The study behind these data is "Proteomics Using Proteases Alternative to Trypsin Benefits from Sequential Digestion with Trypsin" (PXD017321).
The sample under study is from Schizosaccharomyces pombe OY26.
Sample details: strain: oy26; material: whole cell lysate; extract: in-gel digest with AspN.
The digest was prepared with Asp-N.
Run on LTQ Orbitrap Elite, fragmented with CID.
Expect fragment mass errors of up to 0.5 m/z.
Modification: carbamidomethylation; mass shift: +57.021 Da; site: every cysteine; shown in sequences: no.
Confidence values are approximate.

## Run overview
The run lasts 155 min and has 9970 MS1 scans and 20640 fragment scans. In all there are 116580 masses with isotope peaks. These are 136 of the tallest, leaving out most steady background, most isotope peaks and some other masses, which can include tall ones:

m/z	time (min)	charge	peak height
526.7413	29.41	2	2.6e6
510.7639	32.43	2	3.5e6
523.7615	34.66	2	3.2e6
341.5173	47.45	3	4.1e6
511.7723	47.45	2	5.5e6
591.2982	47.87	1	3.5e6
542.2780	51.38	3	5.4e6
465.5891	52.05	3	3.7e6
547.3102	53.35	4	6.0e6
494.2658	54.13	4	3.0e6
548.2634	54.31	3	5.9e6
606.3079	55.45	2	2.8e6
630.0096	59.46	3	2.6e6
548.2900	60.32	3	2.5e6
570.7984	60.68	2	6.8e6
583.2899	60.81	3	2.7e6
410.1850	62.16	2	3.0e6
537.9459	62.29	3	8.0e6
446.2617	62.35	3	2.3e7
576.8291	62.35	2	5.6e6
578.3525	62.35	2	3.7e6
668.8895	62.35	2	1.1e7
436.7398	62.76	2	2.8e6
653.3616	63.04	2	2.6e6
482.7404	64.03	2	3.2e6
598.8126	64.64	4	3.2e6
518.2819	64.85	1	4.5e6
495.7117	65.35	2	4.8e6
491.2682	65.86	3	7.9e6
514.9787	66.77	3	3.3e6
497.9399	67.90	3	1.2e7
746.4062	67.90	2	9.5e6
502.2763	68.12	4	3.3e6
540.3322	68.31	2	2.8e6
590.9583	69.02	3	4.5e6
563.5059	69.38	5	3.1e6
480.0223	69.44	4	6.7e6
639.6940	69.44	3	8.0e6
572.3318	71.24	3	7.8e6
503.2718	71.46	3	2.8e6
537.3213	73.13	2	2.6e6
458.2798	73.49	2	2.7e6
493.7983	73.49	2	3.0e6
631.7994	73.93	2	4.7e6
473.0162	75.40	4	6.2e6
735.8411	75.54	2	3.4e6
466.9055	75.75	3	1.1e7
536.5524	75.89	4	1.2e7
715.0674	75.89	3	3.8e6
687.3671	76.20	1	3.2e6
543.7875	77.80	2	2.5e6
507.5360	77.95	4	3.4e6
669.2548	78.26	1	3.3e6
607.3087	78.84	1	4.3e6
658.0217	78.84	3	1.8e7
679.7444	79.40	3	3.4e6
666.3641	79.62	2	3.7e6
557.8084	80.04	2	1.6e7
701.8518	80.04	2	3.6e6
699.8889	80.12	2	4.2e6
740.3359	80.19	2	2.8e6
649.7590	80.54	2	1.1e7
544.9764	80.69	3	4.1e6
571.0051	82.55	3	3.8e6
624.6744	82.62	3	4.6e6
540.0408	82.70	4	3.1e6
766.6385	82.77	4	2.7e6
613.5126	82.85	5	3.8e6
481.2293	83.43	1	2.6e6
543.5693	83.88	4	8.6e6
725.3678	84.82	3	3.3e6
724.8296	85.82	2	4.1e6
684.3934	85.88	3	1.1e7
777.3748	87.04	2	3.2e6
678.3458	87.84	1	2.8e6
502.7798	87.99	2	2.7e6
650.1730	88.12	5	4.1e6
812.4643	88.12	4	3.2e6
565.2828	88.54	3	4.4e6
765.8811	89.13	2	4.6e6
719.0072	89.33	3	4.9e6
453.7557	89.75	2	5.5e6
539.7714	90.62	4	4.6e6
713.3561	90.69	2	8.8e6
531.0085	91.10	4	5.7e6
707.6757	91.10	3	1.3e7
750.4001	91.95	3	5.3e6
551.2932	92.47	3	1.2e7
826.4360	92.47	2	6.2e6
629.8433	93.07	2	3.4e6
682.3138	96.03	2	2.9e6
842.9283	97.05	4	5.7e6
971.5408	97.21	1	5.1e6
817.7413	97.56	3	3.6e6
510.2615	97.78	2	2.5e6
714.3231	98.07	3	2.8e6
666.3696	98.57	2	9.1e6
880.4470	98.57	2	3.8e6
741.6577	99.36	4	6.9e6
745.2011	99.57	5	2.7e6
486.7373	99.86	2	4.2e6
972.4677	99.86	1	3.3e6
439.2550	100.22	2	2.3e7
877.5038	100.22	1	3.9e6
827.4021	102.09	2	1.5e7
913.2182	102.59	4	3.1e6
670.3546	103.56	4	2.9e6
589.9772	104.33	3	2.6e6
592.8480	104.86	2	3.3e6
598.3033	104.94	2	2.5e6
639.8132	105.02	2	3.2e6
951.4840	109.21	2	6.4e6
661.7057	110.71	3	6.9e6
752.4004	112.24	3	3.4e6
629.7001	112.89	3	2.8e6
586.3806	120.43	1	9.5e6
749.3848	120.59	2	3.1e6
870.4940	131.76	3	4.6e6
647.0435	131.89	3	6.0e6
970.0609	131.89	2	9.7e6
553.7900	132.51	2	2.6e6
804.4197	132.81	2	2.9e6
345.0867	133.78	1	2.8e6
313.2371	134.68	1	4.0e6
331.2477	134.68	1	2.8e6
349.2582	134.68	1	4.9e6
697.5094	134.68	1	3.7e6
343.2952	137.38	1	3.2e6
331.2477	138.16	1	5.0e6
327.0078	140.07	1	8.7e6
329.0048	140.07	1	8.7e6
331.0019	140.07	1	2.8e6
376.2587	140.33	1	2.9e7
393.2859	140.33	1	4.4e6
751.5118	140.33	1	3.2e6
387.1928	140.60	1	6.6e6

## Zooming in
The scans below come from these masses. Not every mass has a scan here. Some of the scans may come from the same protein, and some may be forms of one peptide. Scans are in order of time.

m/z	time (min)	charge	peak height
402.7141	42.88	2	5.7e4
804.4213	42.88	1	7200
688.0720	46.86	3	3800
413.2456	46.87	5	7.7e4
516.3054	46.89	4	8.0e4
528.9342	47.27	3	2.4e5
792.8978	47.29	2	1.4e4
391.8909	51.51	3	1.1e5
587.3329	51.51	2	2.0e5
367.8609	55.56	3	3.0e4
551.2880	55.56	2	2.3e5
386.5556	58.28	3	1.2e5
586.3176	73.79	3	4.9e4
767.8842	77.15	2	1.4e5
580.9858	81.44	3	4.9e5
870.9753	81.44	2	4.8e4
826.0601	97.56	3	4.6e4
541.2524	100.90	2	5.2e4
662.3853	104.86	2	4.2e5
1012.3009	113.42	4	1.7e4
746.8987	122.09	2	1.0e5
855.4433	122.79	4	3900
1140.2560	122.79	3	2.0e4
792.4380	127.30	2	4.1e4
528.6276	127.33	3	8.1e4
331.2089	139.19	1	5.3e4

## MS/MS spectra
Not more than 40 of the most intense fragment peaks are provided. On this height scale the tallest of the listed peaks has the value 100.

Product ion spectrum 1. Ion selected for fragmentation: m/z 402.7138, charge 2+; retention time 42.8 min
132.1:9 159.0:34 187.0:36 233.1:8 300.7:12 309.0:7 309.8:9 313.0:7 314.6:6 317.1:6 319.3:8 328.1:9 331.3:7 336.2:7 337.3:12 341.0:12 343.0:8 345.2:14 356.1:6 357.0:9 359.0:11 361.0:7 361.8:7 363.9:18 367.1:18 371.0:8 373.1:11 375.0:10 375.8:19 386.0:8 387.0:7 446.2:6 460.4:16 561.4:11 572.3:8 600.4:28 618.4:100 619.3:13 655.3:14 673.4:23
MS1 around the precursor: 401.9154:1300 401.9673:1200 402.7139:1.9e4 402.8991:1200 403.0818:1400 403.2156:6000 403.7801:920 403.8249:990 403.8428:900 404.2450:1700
Peak identities: 132.1 [y_1 +L]; 233.1 [y_2 +T]; 460.4 [y_4 +RA]; 561.4 [y_5 +T]; 618.4 [y_6 +G]; 309.8 [y_6++]; 187.0 [b_2 +DA]; 345.2 [b_4 +GT]; 572.3 [b_6 +RA]; 673.4 [b_7 +T]; 600.4 [y_6-H2O]; 336.2 [y_7-H2O++]; 655.3 [b_7-H2O]; 159.0 [a_2]; 317.1 [a_4]; 619.3 [y_6 isotope]
Peptide: DAGTRATL - 0.99

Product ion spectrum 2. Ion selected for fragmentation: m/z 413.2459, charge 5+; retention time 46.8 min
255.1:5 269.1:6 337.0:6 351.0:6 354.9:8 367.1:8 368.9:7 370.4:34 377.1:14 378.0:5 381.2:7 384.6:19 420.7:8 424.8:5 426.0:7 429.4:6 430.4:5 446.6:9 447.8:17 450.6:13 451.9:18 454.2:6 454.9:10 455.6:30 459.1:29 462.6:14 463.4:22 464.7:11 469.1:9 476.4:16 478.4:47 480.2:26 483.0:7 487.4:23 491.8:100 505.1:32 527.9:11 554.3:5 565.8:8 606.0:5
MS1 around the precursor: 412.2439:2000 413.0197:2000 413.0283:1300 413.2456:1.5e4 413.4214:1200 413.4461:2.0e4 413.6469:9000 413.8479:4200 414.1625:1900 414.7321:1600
Peak identities: 455.6 [y_7++]; 505.1 [y_8++ +V]; 370.4 [y_9+++ +V]; 478.4 [b_8++]; 527.9 [b_9++ +V]; 480.2 [b_12+++ +VKR]; 565.8 [b_14+++ +TR]; 255.1 [b_2-NH3]
Peptide: DRLVREGEVVKRTRHIV - 0.90

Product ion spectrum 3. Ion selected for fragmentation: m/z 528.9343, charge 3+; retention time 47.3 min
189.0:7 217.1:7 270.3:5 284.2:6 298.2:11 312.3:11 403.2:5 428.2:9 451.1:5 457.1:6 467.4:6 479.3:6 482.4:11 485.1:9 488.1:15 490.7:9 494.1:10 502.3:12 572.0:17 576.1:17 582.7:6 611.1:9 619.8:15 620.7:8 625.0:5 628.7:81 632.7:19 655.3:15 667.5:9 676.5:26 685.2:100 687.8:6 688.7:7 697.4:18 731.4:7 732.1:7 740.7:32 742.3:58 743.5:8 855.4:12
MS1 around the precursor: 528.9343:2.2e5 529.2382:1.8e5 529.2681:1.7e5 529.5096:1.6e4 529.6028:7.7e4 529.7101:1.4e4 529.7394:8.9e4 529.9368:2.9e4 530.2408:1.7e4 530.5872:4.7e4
Peak identities: 298.2 [y_7+++]; 572.0 [y_9++ +NH]; 628.7 [y_10++ +L]; 685.2 [y_11++ +I]; 457.1 [y_11+++]; 490.7 [y_12+++ +T]; 217.1 [b_2 +DT]; 582.7 [b_9++]; 740.7 [b_12++ +NNS]; 494.1 [b_12+++]; 312.3 [b_3-H2O]; 687.8 [b_11-H2O++]; 731.4 [b_12-H2O++]; 189.0 [a_2]
Peptide: DTILNHKRWNNSS - 0.90

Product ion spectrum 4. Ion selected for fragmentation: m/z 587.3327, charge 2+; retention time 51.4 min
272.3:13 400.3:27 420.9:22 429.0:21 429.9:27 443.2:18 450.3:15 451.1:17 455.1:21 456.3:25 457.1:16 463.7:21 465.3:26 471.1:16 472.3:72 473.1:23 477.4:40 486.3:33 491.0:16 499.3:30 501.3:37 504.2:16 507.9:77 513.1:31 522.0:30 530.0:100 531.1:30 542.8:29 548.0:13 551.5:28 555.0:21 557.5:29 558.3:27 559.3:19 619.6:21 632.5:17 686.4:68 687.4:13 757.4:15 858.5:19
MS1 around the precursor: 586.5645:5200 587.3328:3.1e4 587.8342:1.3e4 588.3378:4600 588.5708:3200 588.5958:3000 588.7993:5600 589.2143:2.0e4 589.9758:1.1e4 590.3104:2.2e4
Peak identities: 530.0 [y_10++]; 272.3 [b_2 +DR]; 400.3 [b_3 +Q]; 501.3 [b_4 +T]; 686.4 [b_6 +GK]; 858.5 [b_8 +TA]; 486.3 [b_9++ +I]; 687.4 [b_6 isotope]
Peptide: DRQTGKTAIAL - 0.99

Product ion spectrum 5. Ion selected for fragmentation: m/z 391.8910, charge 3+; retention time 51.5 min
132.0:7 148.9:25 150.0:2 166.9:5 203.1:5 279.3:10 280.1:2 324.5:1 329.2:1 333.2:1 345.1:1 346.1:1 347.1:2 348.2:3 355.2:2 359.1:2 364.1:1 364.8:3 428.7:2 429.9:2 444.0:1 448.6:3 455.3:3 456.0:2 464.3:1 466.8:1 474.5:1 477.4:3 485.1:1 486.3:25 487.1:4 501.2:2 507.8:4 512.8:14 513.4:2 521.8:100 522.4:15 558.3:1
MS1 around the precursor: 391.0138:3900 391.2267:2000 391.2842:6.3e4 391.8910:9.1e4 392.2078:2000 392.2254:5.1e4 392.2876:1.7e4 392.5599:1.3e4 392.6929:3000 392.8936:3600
Peak identities: 132.0 [y_1 +L]; 203.1 [y_2 +A]; 486.3 [b_9++]; 521.8 [b_10++ +A]; 477.4 [b_9-H2O++]; 512.8 [b_10-H2O++]
Peptide: DRQTGKTAIAL - 0.99

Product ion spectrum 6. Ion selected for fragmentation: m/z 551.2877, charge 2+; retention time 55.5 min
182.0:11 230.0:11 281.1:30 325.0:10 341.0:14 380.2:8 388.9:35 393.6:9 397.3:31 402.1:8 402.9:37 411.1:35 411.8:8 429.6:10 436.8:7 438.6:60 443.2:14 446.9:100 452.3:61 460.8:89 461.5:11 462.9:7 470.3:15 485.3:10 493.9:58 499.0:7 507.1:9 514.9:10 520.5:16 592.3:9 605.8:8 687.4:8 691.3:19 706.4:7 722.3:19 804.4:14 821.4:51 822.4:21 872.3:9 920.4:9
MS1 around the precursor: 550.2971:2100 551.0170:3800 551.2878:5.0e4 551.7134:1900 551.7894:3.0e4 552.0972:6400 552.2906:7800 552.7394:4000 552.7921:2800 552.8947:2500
Peak identities: 182.0 [y_1 +Y]; 281.1 [y_2 +V]; 380.2 [y_3 +V]; 687.4 [y_6 +HGL]; 872.3 [y_8 +GK]; 436.8 [y_8++]; 493.9 [y_9++ +N]; 230.0 [b_2 +DN]; 722.3 [b_7]; 821.4 [b_8 +V]; 411.1 [b_8++]; 920.4 [b_9 +V]; 460.8 [b_9++]; 804.4 [b_8-NH3]; 402.1 [b_8-H2O++]; 822.4 [b_8 isotope]
Peptide: DNGKHGLVVY - 0.99

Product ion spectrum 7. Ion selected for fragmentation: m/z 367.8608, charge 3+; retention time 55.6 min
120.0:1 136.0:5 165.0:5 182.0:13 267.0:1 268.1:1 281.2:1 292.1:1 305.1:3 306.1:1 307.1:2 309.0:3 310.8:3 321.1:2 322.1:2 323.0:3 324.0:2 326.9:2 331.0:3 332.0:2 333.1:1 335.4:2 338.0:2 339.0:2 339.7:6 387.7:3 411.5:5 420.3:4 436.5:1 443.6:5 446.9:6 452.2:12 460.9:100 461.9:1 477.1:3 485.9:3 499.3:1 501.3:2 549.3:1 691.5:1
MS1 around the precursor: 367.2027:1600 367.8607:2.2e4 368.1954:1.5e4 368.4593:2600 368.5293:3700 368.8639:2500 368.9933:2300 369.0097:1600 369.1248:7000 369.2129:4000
Same neutral mass as scan 6, in a different charge state and at about the same time. Shared peaks include scan 6's b_8++, b_9++ and y_1.
Peak identities: 182.0 [y_1 +Y]; 305.1 [b_6++]; 411.5 [b_8++ +LV]; 460.9 [b_9++ +V]; 452.2 [b_9-NH3++ or b_9-H2O++]; 136.0 [immonium Y]
Peptide: DNGKHGLVVY - 0.90

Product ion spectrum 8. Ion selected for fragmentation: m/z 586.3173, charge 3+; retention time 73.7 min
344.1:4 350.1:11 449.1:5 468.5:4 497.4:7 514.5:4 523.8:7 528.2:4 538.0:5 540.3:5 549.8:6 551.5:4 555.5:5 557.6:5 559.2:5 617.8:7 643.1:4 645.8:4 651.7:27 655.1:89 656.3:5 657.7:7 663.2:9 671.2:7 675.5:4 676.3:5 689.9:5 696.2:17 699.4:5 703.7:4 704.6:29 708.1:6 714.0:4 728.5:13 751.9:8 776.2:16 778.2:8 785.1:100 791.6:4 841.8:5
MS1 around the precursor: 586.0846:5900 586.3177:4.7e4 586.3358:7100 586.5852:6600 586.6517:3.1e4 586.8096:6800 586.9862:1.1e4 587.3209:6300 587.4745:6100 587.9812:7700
Peak identities: 655.1 [y_12++]; 704.6 [y_13++ +V]; 778.2 [y_14++ +M(+15.99)]; 350.1 [b_3 +DSM(+15.99)]; 449.1 [b_4 +V]; 728.5 [b_13++]; 785.1 [b_14++ +I]; 528.2 [b_5-H2O]; 776.2 [b_14-H2O++]; 663.2 [b_12-H2O++ or b_12-NH3++]
Peptide: DSM(+15.99)VPIGRGQRELIIG - 0.90

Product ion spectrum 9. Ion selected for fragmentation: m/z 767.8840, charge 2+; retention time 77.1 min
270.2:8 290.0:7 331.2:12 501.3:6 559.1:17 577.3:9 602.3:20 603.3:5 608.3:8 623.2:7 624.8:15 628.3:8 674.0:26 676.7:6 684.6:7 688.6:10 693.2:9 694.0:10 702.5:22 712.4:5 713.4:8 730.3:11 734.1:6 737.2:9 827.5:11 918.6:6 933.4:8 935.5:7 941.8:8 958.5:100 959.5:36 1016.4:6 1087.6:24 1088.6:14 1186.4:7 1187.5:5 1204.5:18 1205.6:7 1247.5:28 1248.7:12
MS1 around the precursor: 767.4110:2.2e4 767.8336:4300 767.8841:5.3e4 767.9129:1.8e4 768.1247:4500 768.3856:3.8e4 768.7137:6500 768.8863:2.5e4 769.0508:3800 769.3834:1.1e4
Peak identities: 331.2 [y_3 +KAI]; 501.3 [y_5 +GL]; 602.3 [y_6 +T]; 730.3 [y_7 +Q]; 958.5 [y_9 +PM]; 1087.6 [y_10 +E]; 1247.5 [y_11 +C]; 624.8 [y_11++]; 674.0 [y_12++ +V]; 577.3 [b_5]; 933.4 [b_8 +PMQ]; 1204.5 [b_11 +TGL]; 702.5 [b_13++ +KA]; 712.4 [y_7-H2O]; 713.4 [y_7-NH3]; 270.2 [b_3-H2O]; 559.1 [b_5-H2O]; 1016.4 [b_9-H2O]; 1186.4 [b_11-H2O]; 603.3 [y_6 isotope]; 959.5 [y_9 isotope]; 1088.6 [y_10 isotope]; 1205.6 [b_11 isotope]; 1248.7 [y_11 isotope]
Peptide: TSVCEPMQTGLKAI - 0.99

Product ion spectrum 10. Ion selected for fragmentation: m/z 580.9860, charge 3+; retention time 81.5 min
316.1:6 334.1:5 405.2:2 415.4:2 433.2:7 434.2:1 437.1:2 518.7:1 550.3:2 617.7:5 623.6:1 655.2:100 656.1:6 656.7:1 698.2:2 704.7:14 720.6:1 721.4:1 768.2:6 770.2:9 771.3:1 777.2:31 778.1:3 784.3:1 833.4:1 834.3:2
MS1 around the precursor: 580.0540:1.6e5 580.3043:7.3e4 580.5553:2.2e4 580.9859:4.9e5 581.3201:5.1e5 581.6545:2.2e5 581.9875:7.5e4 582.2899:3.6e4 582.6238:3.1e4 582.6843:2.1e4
Against scan 8, the neutral mass is about 15.99 Da lighter. Recurring here: that scan's y_12++ and y_13++. Shifted by that mass, divided by the ion's charge: scan 8's b_3 to 334.1, b_4 to 433.2, b_14++ to 777.2, y_14++ to 770.2.
Peak identities: 655.2 [y_12++]; 704.7 [y_13++ +V]; 770.2 [y_14++ +M]; 334.1 [b_3 +DSM]; 433.2 [b_4 +V]; 777.2 [b_14++]; 316.1 [b_3-H2O]; 434.2 [b_4 isotope]
Peptide: DSMVPIGRGQRELIIG - 0.99

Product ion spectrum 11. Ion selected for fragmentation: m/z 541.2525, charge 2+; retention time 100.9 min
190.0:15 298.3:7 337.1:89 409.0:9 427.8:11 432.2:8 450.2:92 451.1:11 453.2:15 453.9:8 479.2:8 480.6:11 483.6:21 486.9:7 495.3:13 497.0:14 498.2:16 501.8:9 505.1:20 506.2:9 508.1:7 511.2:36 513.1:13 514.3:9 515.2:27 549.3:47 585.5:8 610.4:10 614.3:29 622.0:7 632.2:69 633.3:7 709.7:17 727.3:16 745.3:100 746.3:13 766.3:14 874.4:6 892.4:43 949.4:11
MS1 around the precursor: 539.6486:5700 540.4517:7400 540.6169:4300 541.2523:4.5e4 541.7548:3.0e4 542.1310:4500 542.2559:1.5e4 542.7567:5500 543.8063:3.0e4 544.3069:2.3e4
Peak identities: 190.0 [y_2 +GN]; 337.1 [y_3 +F]; 450.2 [y_4 +L]; 549.3 [y_5 +V]; 766.3 [y_7 +GC]; 632.2 [b_6]; 745.3 [b_7 +L]; 892.4 [b_8 +F]; 949.4 [b_9 +G]; 432.2 [y_4-H2O]; 298.3 [b_3-H2O]; 515.2 [b_5-H2O]; 614.3 [b_6-H2O]; 727.3 [b_7-H2O]; 874.4 [b_8-H2O]; 451.1 [y_4 isotope]; 633.3 [b_6 isotope]; 746.3 [b_7 isotope]
Peptide: DTVGCVLFGN - 0.99

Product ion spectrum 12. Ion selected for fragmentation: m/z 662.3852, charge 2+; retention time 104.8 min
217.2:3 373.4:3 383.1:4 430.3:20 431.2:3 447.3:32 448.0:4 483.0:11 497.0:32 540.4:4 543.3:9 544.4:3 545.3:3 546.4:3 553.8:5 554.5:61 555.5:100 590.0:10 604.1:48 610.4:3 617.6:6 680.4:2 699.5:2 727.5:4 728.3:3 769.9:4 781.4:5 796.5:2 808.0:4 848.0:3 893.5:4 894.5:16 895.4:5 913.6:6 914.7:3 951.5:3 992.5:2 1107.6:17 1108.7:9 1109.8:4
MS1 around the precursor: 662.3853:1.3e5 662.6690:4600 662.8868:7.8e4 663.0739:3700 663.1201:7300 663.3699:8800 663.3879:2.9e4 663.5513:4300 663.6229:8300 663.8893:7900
Peak identities: 217.2 [y_2 +VV]; 373.4 [y_3 +R]; 430.3 [y_4 +G]; 543.3 [y_5 +L]; 727.5 [y_7 +AL]; 913.6 [y_9 +GE]; 555.5 [y_11++ +PV]; 781.4 [b_8]; 894.5 [b_9 +L]; 951.5 [b_10 +G]; 1107.6 [b_11 +R]; 554.5 [b_11++]; 604.1 [b_12++ +V]; 383.1 [a_4]; 431.2 [y_4 isotope]; 544.4 [y_5 isotope]; 895.4 [b_9 isotope]; 914.7 [y_9 isotope]; 1108.7 [b_11 isotope]
Peptide: DVPVGEALLGRVV - 0.99

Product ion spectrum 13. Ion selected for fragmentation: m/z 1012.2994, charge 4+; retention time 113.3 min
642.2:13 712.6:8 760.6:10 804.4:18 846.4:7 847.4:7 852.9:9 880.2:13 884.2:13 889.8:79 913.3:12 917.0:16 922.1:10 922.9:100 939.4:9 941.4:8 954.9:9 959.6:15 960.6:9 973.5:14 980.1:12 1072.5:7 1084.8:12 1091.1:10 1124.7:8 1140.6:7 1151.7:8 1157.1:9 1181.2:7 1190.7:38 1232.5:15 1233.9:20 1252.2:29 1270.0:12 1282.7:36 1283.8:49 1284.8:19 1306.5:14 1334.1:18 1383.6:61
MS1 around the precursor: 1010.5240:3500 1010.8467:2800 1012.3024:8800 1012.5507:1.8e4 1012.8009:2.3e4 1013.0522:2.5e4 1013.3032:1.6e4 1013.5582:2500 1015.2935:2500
Peak identities: 959.6 [y_8]; 1072.5 [y_9 +I]; 1282.7 [y_11 +PL]; 712.6 [b_12++]; 1091.1 [b_19++]; 1140.6 [b_20++ +V]; 1232.5 [b_32+++]; 1190.7 [y_21-H2O++]; 960.6 [y_8 isotope]
Peptide: DRGLRLTELLKQPQYSPLAVEEQVPLIYCGVKGYL - 0.90

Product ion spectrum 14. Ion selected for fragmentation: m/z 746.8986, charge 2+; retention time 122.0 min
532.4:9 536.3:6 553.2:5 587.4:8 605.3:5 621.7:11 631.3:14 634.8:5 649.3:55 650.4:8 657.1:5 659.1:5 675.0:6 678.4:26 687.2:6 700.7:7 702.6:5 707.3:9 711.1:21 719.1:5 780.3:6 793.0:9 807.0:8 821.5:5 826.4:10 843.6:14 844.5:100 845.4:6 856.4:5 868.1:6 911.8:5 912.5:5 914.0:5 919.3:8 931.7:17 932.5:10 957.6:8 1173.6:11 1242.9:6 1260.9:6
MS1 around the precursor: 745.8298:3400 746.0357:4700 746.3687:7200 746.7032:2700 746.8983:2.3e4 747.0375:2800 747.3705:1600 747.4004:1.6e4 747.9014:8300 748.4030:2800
Peak identities: 532.4 [y_5]; 844.5 [y_8 +PTN]; 957.6 [y_9 +I]; 536.3 [b_5]; 649.3 [b_6 +I]; 1173.6 [b_11]; 826.4 [y_8-H2O]; 631.3 [b_6-H2O]; 650.4 [b_6 isotope]; 845.4 [y_8 isotope]
Peptide: DVSAYIPTNVISIT - 0.90

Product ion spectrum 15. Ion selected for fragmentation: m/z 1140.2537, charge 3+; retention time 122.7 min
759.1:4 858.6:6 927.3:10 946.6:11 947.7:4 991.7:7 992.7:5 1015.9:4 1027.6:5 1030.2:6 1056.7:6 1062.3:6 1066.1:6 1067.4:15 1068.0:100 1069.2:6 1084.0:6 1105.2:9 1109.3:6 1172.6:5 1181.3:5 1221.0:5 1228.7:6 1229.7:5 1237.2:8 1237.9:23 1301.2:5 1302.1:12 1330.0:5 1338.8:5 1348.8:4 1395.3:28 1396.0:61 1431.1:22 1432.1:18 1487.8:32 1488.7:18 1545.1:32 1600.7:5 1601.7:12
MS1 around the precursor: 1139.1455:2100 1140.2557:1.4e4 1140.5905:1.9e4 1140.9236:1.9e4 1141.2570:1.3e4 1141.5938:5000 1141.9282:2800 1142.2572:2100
Peak identities: 946.6 [y_9]; 927.3 [b_18++]; 991.7 [b_19++ +E]; 1237.2 [b_24++]; 1301.2 [b_25++ +K]; 1330.0 [b_26++ +G]; 1395.3 [b_27++ +M]; 1431.1 [b_28++ +A]; 1487.8 [b_29++ +L]; 1600.7 [b_31++ +NL]; 1068.0 [b_31+++]; 947.7 [y_9 isotope]
Peptide: DGIARISGLSNVQAEELVEFSSGIKGMALNLEA - 0.90

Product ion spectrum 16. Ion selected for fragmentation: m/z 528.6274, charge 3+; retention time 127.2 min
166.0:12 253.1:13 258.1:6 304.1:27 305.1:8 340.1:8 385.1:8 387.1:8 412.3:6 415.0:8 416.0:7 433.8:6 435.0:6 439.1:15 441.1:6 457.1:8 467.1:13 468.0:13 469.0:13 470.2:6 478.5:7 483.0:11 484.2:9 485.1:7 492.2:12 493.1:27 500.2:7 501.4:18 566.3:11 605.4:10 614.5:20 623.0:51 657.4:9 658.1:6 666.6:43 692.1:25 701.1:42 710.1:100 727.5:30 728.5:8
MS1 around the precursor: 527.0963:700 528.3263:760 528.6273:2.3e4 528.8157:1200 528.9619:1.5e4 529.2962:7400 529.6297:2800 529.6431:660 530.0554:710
Peak identities: 166.0 [y_1 +F]; 253.1 [y_2 +S]; 340.1 [y_3 +S]; 258.1 [b_5++]; 727.5 [b_7 +VI]; 493.1 [b_9++ +KE]; 566.3 [b_10++ +F]; 623.0 [b_11++ +L]; 666.6 [b_12++ +S]; 710.1 [b_13++ +S]; 657.4 [b_12-H2O++]; 701.1 [b_13-H2O++]; 728.5 [b_7 isotope]
Peptide: DSLKAVIKEFLSSF - 0.99

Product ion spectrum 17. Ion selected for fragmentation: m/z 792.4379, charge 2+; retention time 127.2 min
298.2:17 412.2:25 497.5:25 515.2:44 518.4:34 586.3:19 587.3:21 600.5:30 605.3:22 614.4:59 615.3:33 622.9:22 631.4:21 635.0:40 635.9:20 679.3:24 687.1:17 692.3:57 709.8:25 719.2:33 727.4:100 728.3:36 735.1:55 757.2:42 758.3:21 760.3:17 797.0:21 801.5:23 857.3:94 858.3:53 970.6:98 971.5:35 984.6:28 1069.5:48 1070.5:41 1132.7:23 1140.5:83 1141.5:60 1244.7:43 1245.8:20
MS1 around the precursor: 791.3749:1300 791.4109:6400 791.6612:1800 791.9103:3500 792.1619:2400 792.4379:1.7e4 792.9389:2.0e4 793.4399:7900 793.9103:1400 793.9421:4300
Same neutral mass as scan 16, in a different charge state and at about the same time. Shared peaks include that scan's b_7, b_11++ and b_13++.
Peak identities: 857.3 [y_7]; 970.6 [y_8 +I]; 1069.5 [y_9 +V]; 1140.5 [y_10 +A]; 635.0 [y_11++ +K]; 735.1 [y_13++ +SL]; 515.2 [b_5]; 614.4 [b_6 +V]; 727.4 [b_7 +I]; 984.6 [b_9 +KE]; 1244.7 [b_11 +FL]; 622.9 [b_11++]; 709.8 [b_13++ +SS]; 298.2 [b_3-H2O]; 586.3 [a_6]; 728.3 [b_7 isotope]; 858.3 [y_7 isotope]; 971.5 [y_8 isotope]; 1070.5 [y_9 isotope]; 1141.5 [y_10 isotope]; 1245.8 [b_11 isotope]
Peptide: DSLKAVIKEFLSSF - 0.99

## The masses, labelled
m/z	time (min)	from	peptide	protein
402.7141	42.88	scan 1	DAGTRATL	atp1
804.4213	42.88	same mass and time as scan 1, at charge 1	DAGTRATL	atp1
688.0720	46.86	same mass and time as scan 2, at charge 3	DRLVREGEVVKRTRHIV	atp1
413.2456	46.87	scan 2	DRLVREGEVVKRTRHIV	atp1
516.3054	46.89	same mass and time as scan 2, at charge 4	DRLVREGEVVKRTRHIV	atp1
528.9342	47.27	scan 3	DTILNHKRWNNSS	atp1
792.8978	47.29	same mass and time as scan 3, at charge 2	DTILNHKRWNNSS	atp1
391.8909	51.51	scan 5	DRQTGKTAIAL	atp1
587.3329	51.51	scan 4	DRQTGKTAIAL	atp1
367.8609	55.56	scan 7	DNGKHGLVVY	atp1
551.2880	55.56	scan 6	DNGKHGLVVY	atp1
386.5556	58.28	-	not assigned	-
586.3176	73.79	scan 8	DSM(+15.99)VPIGRGQRELIIG	atp1
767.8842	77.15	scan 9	TSVCEPMQTGLKAI	atp1
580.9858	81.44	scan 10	DSMVPIGRGQRELIIG	atp1
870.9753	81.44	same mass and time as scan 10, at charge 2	DSMVPIGRGQRELIIG	atp1
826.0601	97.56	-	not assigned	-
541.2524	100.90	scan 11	DTVGCVLFGN	atp1
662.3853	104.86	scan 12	DVPVGEALLGRVV	atp1
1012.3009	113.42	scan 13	DRGLRLTELLKQPQYSPLAVEEQVPLIYCGVKGYL	atp1
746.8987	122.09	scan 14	DVSAYIPTNVISIT	atp1
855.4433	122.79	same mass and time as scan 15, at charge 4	DGIARISGLSNVQAEELVEFSSGIKGMALNLEA	atp1
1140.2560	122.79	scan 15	DGIARISGLSNVQAEELVEFSSGIKGMALNLEA	atp1
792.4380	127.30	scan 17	DSLKAVIKEFLSSF	atp1
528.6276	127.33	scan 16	DSLKAVIKEFLSSF	atp1
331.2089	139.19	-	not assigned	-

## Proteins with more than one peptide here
- Scans 1, 2, 3, 4, 5, 6, 7, 8, 9, 10, 11, 12, 13, 14, 15, 16 and 17: 13 peptides of ATP synthase subunit alpha, mitochondrial (atp1, P24487). These scans cover residues 64-136, 168-221, 287-296, 361-374, 439-481 and 523-536 of its 536 residues.